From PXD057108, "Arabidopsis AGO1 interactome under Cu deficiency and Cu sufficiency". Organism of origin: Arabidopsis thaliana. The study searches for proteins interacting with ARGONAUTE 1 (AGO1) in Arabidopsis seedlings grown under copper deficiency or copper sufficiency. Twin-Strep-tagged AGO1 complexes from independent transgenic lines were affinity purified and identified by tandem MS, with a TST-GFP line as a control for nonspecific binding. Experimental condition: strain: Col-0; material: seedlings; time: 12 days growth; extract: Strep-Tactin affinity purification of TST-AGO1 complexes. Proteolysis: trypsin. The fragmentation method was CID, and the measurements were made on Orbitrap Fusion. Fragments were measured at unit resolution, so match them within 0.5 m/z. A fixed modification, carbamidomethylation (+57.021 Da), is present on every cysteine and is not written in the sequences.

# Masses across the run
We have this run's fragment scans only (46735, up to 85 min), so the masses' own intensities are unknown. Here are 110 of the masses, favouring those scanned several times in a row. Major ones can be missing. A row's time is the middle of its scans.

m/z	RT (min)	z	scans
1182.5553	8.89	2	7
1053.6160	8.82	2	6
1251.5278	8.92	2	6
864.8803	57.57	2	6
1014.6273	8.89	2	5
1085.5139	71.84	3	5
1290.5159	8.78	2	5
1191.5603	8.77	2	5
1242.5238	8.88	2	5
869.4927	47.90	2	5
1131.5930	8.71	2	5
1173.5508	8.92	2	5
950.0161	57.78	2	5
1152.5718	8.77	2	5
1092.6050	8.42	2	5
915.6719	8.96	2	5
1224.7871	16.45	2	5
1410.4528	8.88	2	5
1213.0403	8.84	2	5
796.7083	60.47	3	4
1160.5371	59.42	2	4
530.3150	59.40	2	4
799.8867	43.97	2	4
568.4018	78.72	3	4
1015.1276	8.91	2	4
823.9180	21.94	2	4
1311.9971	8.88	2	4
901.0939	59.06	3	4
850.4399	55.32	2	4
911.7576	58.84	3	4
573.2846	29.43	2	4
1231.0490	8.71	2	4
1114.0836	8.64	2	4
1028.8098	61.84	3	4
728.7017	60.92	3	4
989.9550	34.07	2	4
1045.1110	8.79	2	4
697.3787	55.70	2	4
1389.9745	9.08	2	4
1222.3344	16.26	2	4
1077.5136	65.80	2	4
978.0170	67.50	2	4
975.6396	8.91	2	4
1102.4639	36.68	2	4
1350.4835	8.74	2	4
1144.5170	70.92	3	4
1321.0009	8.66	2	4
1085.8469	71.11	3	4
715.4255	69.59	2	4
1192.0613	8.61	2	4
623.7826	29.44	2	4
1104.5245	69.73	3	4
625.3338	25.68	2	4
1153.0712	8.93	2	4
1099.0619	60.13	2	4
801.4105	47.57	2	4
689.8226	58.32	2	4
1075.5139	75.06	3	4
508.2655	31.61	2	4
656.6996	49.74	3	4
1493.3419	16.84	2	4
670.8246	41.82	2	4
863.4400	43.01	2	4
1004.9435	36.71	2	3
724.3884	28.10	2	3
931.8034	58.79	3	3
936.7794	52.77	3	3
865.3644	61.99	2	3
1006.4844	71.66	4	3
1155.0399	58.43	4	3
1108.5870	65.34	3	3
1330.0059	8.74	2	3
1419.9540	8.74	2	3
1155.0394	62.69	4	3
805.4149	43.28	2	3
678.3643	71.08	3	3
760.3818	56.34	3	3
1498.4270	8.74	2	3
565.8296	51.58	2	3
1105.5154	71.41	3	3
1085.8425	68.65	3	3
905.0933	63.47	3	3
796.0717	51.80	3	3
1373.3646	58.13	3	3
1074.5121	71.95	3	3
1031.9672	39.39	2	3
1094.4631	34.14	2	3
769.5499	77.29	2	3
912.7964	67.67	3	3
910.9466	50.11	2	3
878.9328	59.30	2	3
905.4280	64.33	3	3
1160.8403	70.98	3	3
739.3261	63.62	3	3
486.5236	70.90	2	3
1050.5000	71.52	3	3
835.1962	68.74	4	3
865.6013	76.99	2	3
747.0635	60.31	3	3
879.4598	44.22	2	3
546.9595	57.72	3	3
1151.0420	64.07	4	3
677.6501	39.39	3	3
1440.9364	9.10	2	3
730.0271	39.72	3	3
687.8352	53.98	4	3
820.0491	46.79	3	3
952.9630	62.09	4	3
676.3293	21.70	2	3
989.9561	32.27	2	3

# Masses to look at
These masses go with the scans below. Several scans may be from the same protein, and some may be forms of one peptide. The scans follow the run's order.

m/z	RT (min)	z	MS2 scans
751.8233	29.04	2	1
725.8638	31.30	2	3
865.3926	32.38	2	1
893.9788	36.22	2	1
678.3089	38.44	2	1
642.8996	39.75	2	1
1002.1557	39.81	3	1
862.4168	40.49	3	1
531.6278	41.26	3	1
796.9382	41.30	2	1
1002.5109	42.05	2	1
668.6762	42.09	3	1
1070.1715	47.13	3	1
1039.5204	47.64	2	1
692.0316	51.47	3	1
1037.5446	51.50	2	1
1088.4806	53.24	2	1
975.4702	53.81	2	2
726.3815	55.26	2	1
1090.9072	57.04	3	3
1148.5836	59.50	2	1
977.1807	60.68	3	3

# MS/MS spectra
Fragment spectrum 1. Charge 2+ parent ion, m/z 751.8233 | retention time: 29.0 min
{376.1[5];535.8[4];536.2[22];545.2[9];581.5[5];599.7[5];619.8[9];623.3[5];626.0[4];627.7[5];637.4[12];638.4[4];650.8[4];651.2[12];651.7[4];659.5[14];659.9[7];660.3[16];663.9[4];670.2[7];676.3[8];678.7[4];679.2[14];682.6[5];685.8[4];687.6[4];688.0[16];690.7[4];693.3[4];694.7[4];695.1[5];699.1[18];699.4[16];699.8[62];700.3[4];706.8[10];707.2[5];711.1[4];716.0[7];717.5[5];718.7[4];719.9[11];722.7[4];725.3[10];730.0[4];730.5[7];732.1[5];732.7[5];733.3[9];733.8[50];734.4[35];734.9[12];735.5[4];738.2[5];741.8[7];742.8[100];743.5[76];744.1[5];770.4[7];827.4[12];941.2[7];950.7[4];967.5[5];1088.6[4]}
Candidates:
1. ALTEM(+15.99)NGAYCSNR (confidence 0.99)
From: Polyadenylate-binding protein RBP47B (RBP47B, Q0WW84)
Interpreted peaks:
* 742.8 = precursor-H2O(2+)
* 536.2 = y4
* 699.1 = y5
* 827.4 = y7
* 545.2 = y9(2+) or b5-NH3
* 733.3 = b7
* 676.3 = b6
* 770.4 = y6
* 967.5 = b9
* 376.1 = y3

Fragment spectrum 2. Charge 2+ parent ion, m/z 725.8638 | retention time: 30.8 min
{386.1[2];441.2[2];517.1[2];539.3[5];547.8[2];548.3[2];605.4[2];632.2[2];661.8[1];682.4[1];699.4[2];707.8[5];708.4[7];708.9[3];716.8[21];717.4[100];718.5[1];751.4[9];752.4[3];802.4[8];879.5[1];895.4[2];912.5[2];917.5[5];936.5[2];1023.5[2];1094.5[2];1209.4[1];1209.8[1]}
Candidates:
1. QLDASGKPDSFTGK (confidence 0.99)
From: Oxygen-evolving enhancer protein 1-1, chloroplastic (PSBO1, P23321)
Interpreted peaks:
* 716.8 = precursor-H2O(2+)
* 751.4 = y7
* 539.3 = y5
* 752.4 = y7 M+1
* 936.5 = y9
* 1023.5 = y10
* 547.8 = y11(2+)
* 895.4 = b9-NH3
* 912.5 = b9
* 682.4 = b7-H2O

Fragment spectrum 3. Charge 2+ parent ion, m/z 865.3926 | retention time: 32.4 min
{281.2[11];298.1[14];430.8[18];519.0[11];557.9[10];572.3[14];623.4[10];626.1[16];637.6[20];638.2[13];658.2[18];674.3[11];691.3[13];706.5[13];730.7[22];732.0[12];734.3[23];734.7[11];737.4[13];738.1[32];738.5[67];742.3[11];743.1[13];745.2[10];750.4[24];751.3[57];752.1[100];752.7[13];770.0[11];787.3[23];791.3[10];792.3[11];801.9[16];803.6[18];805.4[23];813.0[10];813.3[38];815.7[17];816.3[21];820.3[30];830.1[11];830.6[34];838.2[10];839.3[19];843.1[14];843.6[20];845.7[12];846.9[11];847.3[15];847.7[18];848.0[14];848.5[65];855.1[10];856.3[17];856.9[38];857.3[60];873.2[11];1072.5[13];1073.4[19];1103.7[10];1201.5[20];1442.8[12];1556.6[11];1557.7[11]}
Candidates:
1. SRALTEMNGAYCSNR (confidence 0.60)
From: Polyadenylate-binding protein RBP47B (RBP47B, Q0WW84), if the peptide is right
Interpreted peaks:
* 857.3 = precursor-NH3(2+)
* 1201.5 = y10
* 658.2 = b6
* 856.3 = precursor-H2O(2+)
* 298.1 = b3-NH3
* 1072.5 = y9

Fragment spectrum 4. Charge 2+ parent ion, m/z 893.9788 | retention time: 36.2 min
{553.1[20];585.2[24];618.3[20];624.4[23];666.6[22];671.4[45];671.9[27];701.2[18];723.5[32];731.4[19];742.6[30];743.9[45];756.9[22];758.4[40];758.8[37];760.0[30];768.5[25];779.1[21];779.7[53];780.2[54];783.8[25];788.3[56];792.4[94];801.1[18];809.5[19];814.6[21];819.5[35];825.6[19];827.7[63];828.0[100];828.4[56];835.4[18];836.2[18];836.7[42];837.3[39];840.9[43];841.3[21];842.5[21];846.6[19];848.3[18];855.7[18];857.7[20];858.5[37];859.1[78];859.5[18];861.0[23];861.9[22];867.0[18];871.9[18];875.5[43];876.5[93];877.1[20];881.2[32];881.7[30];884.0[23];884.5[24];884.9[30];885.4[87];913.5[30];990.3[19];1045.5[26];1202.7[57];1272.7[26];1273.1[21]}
Candidates:
1. ASIDKGVAFANKPAAAAAN (confidence 0.99)
From: Malate dehydrogenase, chloroplastic (At3g47520, Q9SN86)
Interpreted peaks:
* 885.4 = precursor-H2O(2+)
* 827.7 = y9
* 1202.7 = b12
* 671.4 = b7
* 758.4 = y16(2+)
* 858.5 = y18(2+)
* 742.6 = b8
* 1045.5 = y11
* 1272.7 = y14
* 585.2 = y7
* 701.2 = y15(2+)

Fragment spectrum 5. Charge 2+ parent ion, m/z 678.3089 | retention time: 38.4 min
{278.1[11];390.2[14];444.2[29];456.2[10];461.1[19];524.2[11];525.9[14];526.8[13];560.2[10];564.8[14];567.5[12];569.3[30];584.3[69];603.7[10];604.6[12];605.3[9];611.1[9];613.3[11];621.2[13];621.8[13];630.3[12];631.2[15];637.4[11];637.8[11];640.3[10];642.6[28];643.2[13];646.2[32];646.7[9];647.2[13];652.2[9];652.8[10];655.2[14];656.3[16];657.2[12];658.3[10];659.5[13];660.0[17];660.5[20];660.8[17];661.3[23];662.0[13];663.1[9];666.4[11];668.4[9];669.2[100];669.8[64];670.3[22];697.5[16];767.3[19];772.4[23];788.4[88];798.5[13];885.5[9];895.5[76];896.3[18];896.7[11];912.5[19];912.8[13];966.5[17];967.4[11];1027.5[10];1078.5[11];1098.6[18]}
Candidates:
1. M(+15.99)GGQAGADQFVMK (confidence 0.99)
From: K Homology domain-containing protein (C24_LOCUS8841, A0A5S9X187)
Interpreted peaks:
* 669.2 = precursor-H2O(2+)
* 895.5 = y8
* 444.2 = b5-NH3
* 767.3 = y6
* 461.1 = b5
* 896.3 = y8 M+1
* 966.5 = y9
* 390.2 = b4
* 524.2 = y4
* 278.1 = y2
* 1078.5 = b11
* 967.4 = y9 M+1
* 652.2 = y5

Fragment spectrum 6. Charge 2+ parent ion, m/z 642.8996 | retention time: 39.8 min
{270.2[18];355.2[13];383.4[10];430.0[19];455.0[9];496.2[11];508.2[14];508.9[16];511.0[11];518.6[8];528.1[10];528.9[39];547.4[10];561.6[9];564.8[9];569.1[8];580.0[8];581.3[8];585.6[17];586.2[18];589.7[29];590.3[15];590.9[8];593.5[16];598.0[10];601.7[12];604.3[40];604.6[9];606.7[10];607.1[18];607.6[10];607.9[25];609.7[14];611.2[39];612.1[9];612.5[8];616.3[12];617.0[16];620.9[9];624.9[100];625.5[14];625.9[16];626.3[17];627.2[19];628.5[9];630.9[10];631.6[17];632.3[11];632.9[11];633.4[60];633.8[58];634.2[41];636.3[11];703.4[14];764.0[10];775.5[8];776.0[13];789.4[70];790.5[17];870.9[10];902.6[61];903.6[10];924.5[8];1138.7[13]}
Candidates:
1. VGLIIGKGGETIK (confidence 0.99)
From: K Homology domain-containing protein (C24_LOCUS8841, A0A5S9X187)
Interpreted peaks:
* 789.4 = y8
* 902.6 = y9
* 633.4 = precursor-H2O(2+)
* 604.3 = y6
* 270.2 = b3
* 790.5 = y8 M+1
* 593.5 = y12(2+)
* 355.2 = a4
* 1138.7 = b12
* 496.2 = b5
* 903.6 = y9 M+1
* 547.4 = y5
* 383.4 = b4
* 564.8 = y11(2+)
* 924.5 = b10

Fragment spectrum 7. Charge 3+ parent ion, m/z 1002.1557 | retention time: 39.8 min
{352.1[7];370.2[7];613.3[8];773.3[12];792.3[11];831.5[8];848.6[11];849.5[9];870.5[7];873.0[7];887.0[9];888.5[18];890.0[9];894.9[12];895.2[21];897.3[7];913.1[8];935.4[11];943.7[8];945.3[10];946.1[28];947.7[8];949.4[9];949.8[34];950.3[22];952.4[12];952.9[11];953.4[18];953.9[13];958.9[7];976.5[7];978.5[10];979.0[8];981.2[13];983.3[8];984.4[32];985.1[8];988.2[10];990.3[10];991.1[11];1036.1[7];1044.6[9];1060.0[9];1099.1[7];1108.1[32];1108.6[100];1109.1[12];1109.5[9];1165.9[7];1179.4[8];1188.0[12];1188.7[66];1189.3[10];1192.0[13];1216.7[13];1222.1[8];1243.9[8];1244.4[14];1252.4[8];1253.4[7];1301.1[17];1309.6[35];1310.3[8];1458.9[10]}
Candidates:
1. GTGTANQCPTIDGGSETFSFKPGKYAGKK (confidence 0.90)
From: Oxygen-evolving enhancer protein 1-1, chloroplastic (PSBO1, P23321)
Interpreted peaks:
* 1309.6 = y24(2+)
* 949.8 = y27(3+)
* 1108.1 = y21(2+)
* 895.2 = y17(2+)
* 1216.7 = b12
* 1188.0 = y22(2+)
* 773.3 = b8-NH3
* 952.4 = y18(2+)
* 848.6 = y8
* 1458.9 = y13
* 1060.0 = y20(2+)
* 613.3 = b7-NH3
* 983.3 = y28(3+)
* 1252.4 = y23(2+)
* 831.5 = y8-NH3
* 370.2 = b5-H2O
* 976.5 = y9
* 1099.1 = y21-H2O(2+)

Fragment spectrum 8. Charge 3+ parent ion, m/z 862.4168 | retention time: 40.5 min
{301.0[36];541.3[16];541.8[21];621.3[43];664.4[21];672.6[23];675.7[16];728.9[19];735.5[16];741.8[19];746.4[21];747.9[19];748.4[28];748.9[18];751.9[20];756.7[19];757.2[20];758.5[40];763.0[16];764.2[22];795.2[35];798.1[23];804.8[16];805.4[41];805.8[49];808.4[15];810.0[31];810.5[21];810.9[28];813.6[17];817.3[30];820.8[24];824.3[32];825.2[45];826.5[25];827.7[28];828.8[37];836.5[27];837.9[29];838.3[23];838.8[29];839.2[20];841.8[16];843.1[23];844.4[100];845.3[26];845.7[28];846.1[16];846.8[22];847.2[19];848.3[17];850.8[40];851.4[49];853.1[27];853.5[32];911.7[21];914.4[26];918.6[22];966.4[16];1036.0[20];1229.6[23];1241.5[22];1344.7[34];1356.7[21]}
Candidates:
1. KGTGTANQCPTIDGGSETFSFKPGK (confidence 0.90)
From: Oxygen-evolving enhancer protein 1-1, chloroplastic (PSBO1, P23321)
Interpreted peaks:
* 621.3 = y12(2+)
* 758.5 = b8
* 1344.7 = b13
* 837.9 = b17(2+)
* 748.4 = y21(3+)
* 914.4 = y17(2+)
* 1229.6 = b12
* 918.6 = b9
* 911.7 = y8
* 810.5 = y7
* 1356.7 = y13
* 735.5 = y14(2+)

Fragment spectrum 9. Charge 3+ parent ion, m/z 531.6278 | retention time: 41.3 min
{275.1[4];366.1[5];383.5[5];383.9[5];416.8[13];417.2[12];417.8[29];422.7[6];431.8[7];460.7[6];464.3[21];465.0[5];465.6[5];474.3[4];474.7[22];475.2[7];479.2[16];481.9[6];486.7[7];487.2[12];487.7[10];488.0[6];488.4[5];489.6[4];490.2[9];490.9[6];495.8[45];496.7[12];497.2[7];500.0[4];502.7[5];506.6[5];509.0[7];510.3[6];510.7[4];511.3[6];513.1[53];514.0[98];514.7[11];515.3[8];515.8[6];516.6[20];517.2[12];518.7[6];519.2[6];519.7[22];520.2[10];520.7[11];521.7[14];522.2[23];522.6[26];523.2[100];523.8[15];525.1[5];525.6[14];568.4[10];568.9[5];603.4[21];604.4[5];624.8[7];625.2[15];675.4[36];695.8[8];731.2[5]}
Candidates:
1. GGETIKYLQLQSGAK (confidence 0.99)
From: K Homology domain-containing protein (C24_LOCUS8841, A0A5S9X187)
Interpreted peaks:
* 513.1 = y14(3+)
* 495.8 = b9(2+)
* 675.4 = y12(2+)
* 603.4 = y6
* 625.2 = y11(2+)
* 525.6 = precursor-H2O(3+)
* 417.2 = y11(3+)
* 568.4 = y10(2+) or b6-H2O
* 490.2 = y5
* 604.4 = y6 M+1
* 275.1 = y3

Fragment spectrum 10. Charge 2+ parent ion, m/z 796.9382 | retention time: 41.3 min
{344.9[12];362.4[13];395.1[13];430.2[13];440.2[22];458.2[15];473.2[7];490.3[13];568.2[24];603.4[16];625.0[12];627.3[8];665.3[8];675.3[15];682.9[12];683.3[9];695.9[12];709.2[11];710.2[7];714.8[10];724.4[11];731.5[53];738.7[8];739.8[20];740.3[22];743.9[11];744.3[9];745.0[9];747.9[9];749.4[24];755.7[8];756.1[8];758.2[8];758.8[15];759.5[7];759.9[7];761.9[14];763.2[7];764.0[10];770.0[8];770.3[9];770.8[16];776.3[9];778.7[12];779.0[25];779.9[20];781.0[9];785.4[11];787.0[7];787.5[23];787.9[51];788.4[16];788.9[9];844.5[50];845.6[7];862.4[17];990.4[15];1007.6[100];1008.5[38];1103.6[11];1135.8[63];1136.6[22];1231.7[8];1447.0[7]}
Same neutral mass as scan 9, at another charge and at about the same time. Shared peaks include that scan's y5, y6 and y11(2+).
Candidates:
1. GGETIKYLQLQSGAK (confidence 0.99)
From: K Homology domain-containing protein (C24_LOCUS8841, A0A5S9X187)
Interpreted peaks:
* 1007.6 = y9
* 1135.8 = y10
* 731.5 = y7
* 787.9 = precursor-H2O(2+)
* 844.5 = y8
* 1008.5 = y9 M+1
* 749.4 = b7
* 440.2 = b5-H2O
* 862.4 = b8
* 603.4 = y6
* 458.2 = b5
* 430.2 = a5
* 490.3 = y5
* 362.4 = y4
* 625.0 = y11(2+)
* 1103.6 = b10
* 1231.7 = b11
* 759.5 = y14-H2O(2+)
* 473.2 = y5-NH3

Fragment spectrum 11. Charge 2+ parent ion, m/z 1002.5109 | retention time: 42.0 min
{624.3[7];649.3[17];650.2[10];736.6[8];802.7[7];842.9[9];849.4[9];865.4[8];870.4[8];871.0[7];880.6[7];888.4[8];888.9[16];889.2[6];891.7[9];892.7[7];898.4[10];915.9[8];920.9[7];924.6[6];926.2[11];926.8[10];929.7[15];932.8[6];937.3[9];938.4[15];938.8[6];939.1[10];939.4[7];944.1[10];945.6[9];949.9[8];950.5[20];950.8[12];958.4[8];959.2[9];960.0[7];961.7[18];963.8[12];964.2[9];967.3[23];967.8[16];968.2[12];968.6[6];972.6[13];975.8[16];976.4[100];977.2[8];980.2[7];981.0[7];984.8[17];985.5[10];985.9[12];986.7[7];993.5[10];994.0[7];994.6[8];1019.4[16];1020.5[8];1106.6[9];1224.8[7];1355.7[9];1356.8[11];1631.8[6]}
Candidates:
1. RLTYDEIQSKTYMEVK (confidence 0.90)
From: Oxygen-evolving enhancer protein 1-1, chloroplastic (PSBO1, P23321) (or a close relative)
Interpreted peaks:
* 649.3 = b5
* 1019.4 = b8
* 985.5 = y8
* 898.4 = y7
* 993.5 = precursor-H2O(2+)
* 1355.7 = y11
* 1106.6 = b9
* 1020.5 = b8 M+1
* 924.6 = y15(2+)

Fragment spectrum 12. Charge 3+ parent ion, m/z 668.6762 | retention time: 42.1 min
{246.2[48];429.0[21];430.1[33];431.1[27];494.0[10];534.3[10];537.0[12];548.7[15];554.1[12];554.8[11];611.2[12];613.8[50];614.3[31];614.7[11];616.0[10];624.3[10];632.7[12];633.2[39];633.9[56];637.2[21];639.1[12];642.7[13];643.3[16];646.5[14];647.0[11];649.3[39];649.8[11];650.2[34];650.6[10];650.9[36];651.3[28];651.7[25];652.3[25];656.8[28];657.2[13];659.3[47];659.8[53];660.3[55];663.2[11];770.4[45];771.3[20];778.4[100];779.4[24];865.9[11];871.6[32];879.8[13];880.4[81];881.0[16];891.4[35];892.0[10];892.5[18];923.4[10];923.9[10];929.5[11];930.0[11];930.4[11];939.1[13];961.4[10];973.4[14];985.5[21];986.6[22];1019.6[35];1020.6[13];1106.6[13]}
Same neutral mass as scan 11, at another charge and at about the same time. The peaks in common include that scan's b5, b8, b9 and y8.
Candidates:
1. RLTYDEIQSKTYMEVK (confidence 0.99)
From: Oxygen-evolving enhancer protein 1-1, chloroplastic (PSBO1, P23321) (or a close relative)
Interpreted peaks:
* 778.4 = b6
* 880.4 = b14(2+)
* 613.8 = y10(2+)
* 246.2 = y2
* 770.4 = y6
* 649.3 = b5
* 891.4 = b7
* 1019.6 = b8
* 779.4 = b6 M+1
* 985.5 = y8
* 771.3 = y6 M+1
* 1106.6 = b9
* 1020.6 = b8 M+1
* 554.1 = b9(2+)
* 929.5 = b15(2+)
* 534.3 = b4

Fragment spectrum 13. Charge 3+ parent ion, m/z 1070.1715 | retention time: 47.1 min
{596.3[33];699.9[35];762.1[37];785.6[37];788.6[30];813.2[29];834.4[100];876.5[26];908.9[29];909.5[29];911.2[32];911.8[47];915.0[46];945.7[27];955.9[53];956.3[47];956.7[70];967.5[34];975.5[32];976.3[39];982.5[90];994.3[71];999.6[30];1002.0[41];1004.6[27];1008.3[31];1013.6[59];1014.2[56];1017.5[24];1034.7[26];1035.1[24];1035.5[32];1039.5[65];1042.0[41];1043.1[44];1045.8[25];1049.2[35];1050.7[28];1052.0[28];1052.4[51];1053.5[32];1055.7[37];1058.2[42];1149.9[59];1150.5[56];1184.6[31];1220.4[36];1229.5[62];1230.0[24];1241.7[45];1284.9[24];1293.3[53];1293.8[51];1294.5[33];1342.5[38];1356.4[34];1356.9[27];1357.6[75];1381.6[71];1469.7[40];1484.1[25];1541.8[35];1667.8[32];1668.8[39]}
Compared with scan 8, this peptide measures about 623.26 Da heavier. Recurring here: scan 8's y13. Shifted by that mass: scan 8's b8 to 1381.6 (b13 here), b9 to 1541.8 (b14 here).
Candidates:
1. TYMEVKGTGTANQCPTIDGGSETFSFKPGK (confidence 0.90)
From: Oxygen-evolving enhancer protein 1-1, chloroplastic (PSBO1, P23321)
Interpreted peaks:
* 834.4 = y16(2+)
* 1381.6 = b13
* 1229.5 = y24(2+)
* 1150.5 = y22(2+)
* 1293.3 = y25(2+)
* 1241.7 = y12
* 1469.7 = y14
* 1668.8 = y16 M+1
* 1342.5 = y26(2+)
* 1541.8 = b14
* 967.5 = b9
* 1667.8 = y16
* 1035.5 = y19(2+)
* 1184.6 = y11
* 1050.7 = b10-H2O
* 1356.9 = y13

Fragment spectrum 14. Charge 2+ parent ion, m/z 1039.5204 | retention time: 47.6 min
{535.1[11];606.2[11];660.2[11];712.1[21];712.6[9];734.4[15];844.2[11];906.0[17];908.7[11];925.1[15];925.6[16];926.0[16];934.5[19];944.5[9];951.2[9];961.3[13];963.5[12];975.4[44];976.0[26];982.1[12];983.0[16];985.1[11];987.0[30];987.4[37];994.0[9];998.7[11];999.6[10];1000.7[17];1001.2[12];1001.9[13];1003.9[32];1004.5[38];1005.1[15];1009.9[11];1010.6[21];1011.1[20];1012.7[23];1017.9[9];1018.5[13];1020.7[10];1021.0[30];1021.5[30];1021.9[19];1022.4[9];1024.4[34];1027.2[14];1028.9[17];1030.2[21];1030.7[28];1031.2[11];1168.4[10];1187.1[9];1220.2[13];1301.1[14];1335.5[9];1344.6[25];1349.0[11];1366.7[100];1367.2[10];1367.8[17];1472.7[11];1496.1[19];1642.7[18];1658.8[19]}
Candidates:
1. KFCFEPTSFTVKADSVSK (confidence 0.99)
From: Oxygen-evolving enhancer protein 1-1, chloroplastic (PSBO1, P23321) (or a close relative)
Interpreted peaks:
* 1366.7 = y13
* 975.4 = y17(2+)
* 1030.7 = precursor-H2O(2+)
* 1344.6 = b11
* 934.5 = y9
* 1658.8 = b14
* 1642.7 = y15
* 734.4 = y7
* 1472.7 = b12
* 535.1 = y5
* 606.2 = y6

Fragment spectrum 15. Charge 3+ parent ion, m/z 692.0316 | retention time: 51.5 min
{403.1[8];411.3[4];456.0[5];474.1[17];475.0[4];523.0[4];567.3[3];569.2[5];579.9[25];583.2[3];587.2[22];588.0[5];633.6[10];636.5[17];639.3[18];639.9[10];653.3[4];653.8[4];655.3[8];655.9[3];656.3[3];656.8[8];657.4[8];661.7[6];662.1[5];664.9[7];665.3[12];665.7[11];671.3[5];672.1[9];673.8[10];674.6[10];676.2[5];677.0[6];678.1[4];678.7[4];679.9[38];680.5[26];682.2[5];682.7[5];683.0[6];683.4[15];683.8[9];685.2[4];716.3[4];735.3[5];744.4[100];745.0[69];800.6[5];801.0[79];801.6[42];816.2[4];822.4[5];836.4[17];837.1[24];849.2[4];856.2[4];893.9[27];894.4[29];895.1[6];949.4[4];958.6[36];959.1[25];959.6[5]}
Candidates:
1. SAEDAIESLNGTVIGKNTVR (confidence 0.99)
From: Polyadenylate-binding protein RBP47B (RBP47B, Q0WW84)
Interpreted peaks:
* 744.4 = y14(2+)
* 801.0 = y15(2+)
* 679.9 = y13(2+)
* 958.6 = y18(2+)
* 894.4 = y17(2+)
* 579.9 = y11(2+)
* 587.2 = b6
* 474.1 = b5
* 636.5 = y12(2+)
* 836.4 = y16(2+)
* 403.1 = b4
* 569.2 = b6-H2O
* 716.3 = b7
* 475.0 = b5 M+1

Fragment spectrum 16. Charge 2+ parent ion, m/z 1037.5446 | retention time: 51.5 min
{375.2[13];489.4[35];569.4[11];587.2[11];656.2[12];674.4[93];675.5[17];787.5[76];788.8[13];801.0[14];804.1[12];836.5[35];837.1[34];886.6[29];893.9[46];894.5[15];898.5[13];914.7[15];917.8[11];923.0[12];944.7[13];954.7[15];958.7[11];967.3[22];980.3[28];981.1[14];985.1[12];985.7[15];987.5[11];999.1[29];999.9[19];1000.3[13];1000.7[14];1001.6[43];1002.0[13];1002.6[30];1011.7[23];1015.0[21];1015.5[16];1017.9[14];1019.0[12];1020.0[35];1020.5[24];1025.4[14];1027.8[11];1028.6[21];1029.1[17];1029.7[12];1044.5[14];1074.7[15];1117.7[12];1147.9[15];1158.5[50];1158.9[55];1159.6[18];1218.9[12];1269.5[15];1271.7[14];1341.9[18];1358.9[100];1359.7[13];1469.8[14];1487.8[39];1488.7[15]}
Same neutral mass as scan 15, in a different charge state and at about the same time. Shared peaks include scan 15's b6, y15(2+), y16(2+), y17(2+) and y18(2+).
Candidates:
1. SAEDAIESLNGTVIGKNTVR (confidence 0.99)
From: Polyadenylate-binding protein RBP47B (RBP47B, Q0WW84)
Interpreted peaks:
* 1358.9 = y13
* 674.4 = y6
* 787.5 = y7
* 1158.9 = y11
* 893.9 = y17(2+)
* 1487.8 = y14
* 489.4 = y4
* 836.5 = y16(2+)
* 886.6 = y8
* 1028.6 = precursor-H2O(2+)
* 1341.9 = y13-NH3
* 675.5 = y6 M+1
* 1488.7 = y14 M+1
* 801.0 = y15(2+)
* 1469.8 = y14-H2O
* 1044.5 = y10
* 1271.7 = y12
* 375.2 = y3 or a4
* 898.5 = b9-H2O
* 1359.7 = y13 M+1
* 987.5 = y9
* 958.7 = y18(2+)
* 587.2 = b6
* 569.4 = b6-H2O

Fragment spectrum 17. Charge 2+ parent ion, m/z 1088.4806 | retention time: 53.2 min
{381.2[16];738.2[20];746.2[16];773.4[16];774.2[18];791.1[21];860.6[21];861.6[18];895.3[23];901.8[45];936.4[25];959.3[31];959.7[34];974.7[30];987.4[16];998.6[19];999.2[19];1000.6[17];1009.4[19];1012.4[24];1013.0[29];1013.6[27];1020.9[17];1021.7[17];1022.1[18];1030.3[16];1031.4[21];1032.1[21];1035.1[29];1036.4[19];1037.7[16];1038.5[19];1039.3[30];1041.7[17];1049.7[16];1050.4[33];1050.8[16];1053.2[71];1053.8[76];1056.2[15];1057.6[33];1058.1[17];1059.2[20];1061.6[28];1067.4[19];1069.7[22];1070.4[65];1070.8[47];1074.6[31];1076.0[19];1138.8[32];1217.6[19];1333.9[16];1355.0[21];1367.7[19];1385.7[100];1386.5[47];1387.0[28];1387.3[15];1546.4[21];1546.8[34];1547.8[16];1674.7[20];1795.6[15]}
Candidates:
1. GTGTANQ(+0.98)CPTIDGGSETFSFK (confidence 0.65)
2. GTGTAN(+0.98)QCPTIDGGSETFSFK (confidence 0.20)
Too few site-determining ions to place the modification firmly.
From: Oxygen-evolving enhancer protein 1-1, chloroplastic (PSBO1, P23321) (or a close relative)
Interpreted peaks, taking the likeliest candidate:
* 1385.7 = y13
* 1386.5 = y13 M+1
* 959.7 = y9
* 1074.6 = y10
* 860.6 = a9
* 791.1 = b8
* 1674.7 = y15
* 1217.6 = b12
* 1367.7 = y13-H2O
* 774.2 = b8-NH3
* 773.4 = b8-H2O
* 381.2 = y3

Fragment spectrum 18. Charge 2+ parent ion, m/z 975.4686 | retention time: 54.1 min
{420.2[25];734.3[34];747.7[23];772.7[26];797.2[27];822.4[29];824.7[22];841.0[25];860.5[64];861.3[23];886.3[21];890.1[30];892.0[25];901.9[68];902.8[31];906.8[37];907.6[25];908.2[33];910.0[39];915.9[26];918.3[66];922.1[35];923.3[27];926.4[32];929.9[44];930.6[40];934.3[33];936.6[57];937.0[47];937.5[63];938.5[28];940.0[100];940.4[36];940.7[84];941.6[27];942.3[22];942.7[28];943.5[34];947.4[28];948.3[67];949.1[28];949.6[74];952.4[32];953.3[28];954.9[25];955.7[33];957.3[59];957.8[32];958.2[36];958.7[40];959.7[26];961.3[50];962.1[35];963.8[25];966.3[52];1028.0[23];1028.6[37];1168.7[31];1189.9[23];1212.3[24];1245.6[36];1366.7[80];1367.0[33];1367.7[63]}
Relative to scan 14, the neutral mass is about 128.10 Da lighter. Recurring here: scan 14's y7, y9 and y13.
Candidates:
1. FCFEPTSFTVKADSVSK (confidence 0.90)
From: Oxygen-evolving enhancer protein 1-1, chloroplastic (PSBO1, P23321) (or a close relative)
Interpreted peaks:
* 1366.7 = y13
* 901.9 = y16(2+)
* 966.3 = precursor-H2O(2+)
* 734.3 = y7
* 934.3 = y9
* 1168.7 = y11
* 822.4 = y15(2+)
* 420.2 = y4

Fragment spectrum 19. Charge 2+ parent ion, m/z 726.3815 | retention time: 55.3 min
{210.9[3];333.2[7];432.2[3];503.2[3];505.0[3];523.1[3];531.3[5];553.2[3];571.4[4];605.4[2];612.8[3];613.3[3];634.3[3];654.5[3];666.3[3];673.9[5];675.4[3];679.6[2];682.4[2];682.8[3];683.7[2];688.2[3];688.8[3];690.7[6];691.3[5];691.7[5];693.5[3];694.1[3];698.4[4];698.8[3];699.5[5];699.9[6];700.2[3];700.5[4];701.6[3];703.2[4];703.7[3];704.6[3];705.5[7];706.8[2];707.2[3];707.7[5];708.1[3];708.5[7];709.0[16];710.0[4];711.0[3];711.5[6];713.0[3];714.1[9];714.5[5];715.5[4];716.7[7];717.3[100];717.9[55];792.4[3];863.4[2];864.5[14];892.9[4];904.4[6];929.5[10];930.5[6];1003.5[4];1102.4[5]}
Candidates:
1. QPFSQFGEVVSVK (confidence 0.99)
From: Polyadenylate-binding protein RBP47B (RBP47B, Q0WW84)
Interpreted peaks:
* 864.5 = y8
* 333.2 = y3
* 904.4 = b8-NH3
* 1102.4 = b10-NH3
* 699.5 = y7-H2O
* 531.3 = y5
* 1003.5 = b9-NH3
* 571.4 = b5-NH3
* 792.4 = b7

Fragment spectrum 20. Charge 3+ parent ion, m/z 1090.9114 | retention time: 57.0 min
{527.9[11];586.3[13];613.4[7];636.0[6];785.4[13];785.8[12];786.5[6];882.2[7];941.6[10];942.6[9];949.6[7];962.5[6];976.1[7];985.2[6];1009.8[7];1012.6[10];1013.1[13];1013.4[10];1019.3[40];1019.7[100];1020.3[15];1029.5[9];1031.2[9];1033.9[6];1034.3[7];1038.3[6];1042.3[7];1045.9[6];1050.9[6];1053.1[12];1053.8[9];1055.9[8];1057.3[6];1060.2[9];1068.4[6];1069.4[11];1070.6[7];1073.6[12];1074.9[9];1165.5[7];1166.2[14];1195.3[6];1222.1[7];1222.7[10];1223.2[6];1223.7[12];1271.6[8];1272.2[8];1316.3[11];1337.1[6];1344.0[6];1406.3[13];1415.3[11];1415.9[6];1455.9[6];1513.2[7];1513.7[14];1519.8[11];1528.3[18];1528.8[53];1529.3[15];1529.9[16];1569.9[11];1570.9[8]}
Candidates:
1. SKPETGEVIGVFESLQPSDTDLGAKVPKDVK (confidence 0.90)
From: Oxygen-evolving enhancer protein 1-1, chloroplastic (PSBO1, P23321) (or a close relative)
Interpreted peaks:
* 1019.3 = y29(3+)
* 1528.3 = y29(2+)
* 1513.7 = b29(2+)
* 785.4 = y15(2+)
* 586.3 = y5
* 1406.3 = y27-H2O(2+)
* 1569.9 = y15
* 527.9 = y10(2+)
* 1415.3 = y27(2+)
* 941.6 = y9 or b9
* 1272.2 = y24(2+)
* 1570.9 = y15 M+1
* 1222.1 = y23(2+)
* 949.6 = y18(2+)
* 636.0 = y12(2+)

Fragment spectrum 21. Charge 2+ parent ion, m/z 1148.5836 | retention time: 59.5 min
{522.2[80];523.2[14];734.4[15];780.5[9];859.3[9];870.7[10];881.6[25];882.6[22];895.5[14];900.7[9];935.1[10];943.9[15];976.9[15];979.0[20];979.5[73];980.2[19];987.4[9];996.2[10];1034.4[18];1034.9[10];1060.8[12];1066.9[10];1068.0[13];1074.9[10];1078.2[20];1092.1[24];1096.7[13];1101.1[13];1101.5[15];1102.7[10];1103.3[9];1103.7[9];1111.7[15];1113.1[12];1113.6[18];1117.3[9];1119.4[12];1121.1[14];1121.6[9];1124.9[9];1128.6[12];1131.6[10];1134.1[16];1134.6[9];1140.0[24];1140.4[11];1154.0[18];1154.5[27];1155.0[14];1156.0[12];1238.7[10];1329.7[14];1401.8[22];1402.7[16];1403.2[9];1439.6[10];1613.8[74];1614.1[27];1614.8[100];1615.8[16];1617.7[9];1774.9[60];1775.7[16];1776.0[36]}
Candidates:
1. (-17.03)-QLDASGKPDSFTGKFLVPSYR (confidence 0.99)
From: Oxygen-evolving enhancer protein 1-1, chloroplastic (PSBO1, P23321)
Interpreted peaks:
* 522.2 = y4
* 1613.8 = y14
* 979.5 = y18(2+)
* 1774.9 = b17
* 881.6 = y7
* 1401.8 = y12
* 1402.7 = y12 M+1
* 1101.5 = a11
* 734.4 = y6
* 523.2 = y4 M+1
* 895.5 = b9
* 780.5 = b8

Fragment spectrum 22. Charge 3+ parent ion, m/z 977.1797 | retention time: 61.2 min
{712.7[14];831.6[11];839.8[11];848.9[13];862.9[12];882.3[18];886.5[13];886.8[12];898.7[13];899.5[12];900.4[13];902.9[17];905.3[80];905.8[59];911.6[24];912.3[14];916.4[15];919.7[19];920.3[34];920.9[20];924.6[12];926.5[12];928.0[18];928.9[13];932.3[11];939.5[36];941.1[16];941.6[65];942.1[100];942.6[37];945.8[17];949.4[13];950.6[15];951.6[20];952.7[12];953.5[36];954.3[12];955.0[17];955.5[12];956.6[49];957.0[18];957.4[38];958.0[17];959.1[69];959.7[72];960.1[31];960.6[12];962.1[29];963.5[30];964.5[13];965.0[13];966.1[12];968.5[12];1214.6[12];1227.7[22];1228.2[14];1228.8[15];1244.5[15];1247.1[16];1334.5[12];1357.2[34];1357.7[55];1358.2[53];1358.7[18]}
Candidates:
1. SKPETGEVIGVFESLQPSDTDLGAKVPK picked at isotope +1 (confidence 0.35)
From: Oxygen-evolving enhancer protein 1-1, chloroplastic (PSBO1, P23321) (or a close relative), if the peptide is right
Interpreted peaks:
* 905.3 = y26(3+)
* 941.6 = b9
* 1357.7 = y26(2+)
* 911.6 = y9-NH3
* 1227.7 = y12
* 1244.5 = y24(2+) or b12
* 916.4 = y17(2+)
* 712.7 = y7

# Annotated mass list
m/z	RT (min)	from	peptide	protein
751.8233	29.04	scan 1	ALTEM(+15.99)NGAYCSNR	RBP47B
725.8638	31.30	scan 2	QLDASGKPDSFTGK	PSBO1
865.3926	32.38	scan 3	SRALTEMNGAYCSNR (uncertain)	RBP47B, if the peptide is right
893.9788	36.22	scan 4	ASIDKGVAFANKPAAAAAN	At3g47520
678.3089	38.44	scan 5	M(+15.99)GGQAGADQFVMK	K Homology domain-containing protein (A0A5S9X187)
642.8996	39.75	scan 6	VGLIIGKGGETIK	K Homology domain-containing protein (A0A5S9X187)
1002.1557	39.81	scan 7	GTGTANQCPTIDGGSETFSFKPGKYAGKK	PSBO1
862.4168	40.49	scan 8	KGTGTANQCPTIDGGSETFSFKPGK	PSBO1
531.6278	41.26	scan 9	GGETIKYLQLQSGAK	K Homology domain-containing protein (A0A5S9X187)
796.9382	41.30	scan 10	GGETIKYLQLQSGAK	K Homology domain-containing protein (A0A5S9X187)
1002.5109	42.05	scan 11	RLTYDEIQSKTYMEVK	PSBO1 (or a close relative)
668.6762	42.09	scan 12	RLTYDEIQSKTYMEVK	PSBO1 (or a close relative)
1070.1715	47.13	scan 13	TYMEVKGTGTANQCPTIDGGSETFSFKPGK	PSBO1
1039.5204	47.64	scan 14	KFCFEPTSFTVKADSVSK	PSBO1 (or a close relative)
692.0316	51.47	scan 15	SAEDAIESLNGTVIGKNTVR	RBP47B
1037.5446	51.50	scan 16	SAEDAIESLNGTVIGKNTVR	RBP47B
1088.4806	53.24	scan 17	GTGTANQ(+0.98)CPTIDGGSETFSFK (site uncertain)	PSBO1 (or a close relative)
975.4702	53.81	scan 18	FCFEPTSFTVKADSVSK	PSBO1 (or a close relative)
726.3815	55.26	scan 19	QPFSQFGEVVSVK	RBP47B
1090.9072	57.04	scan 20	SKPETGEVIGVFESLQPSDTDLGAKVPKDVK	PSBO1 (or a close relative)
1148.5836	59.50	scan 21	(-17.03)-QLDASGKPDSFTGKFLVPSYR	PSBO1
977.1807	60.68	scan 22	SKPETGEVIGVFESLQPSDTDLGAKVPK picked at isotope +1 (only a guess)	PSBO1 (or a close relative), if the peptide is right

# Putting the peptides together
- Scans 1, 15, 16 and 19: 3 peptides of Polyadenylate-binding protein RBP47B (RBP47B, Q0WW84). These scans cover residues 260-272, 339-351 and 368-387 of its 435 residues. Scan 3 may belong here too.
- Scans 2, 7, 8, 11, 12, 13, 14, 17, 18, 20 and 21: 10 peptides of Oxygen-evolving enhancer protein 1-1, chloroplastic (PSBO1, P23321). These scans cover residues 91-152, 217-237 and 292-322 of its 332 residues. 5 of the peptides could also come from a close relative. Scan 22 may belong here too.
- Scans 5, 6, 9 and 10: 3 peptides of K Homology domain-containing protein (C24_LOCUS8841, A0A5S9X187). These scans cover residues 152-166, 223-235 and 241-253 of its 637 residues.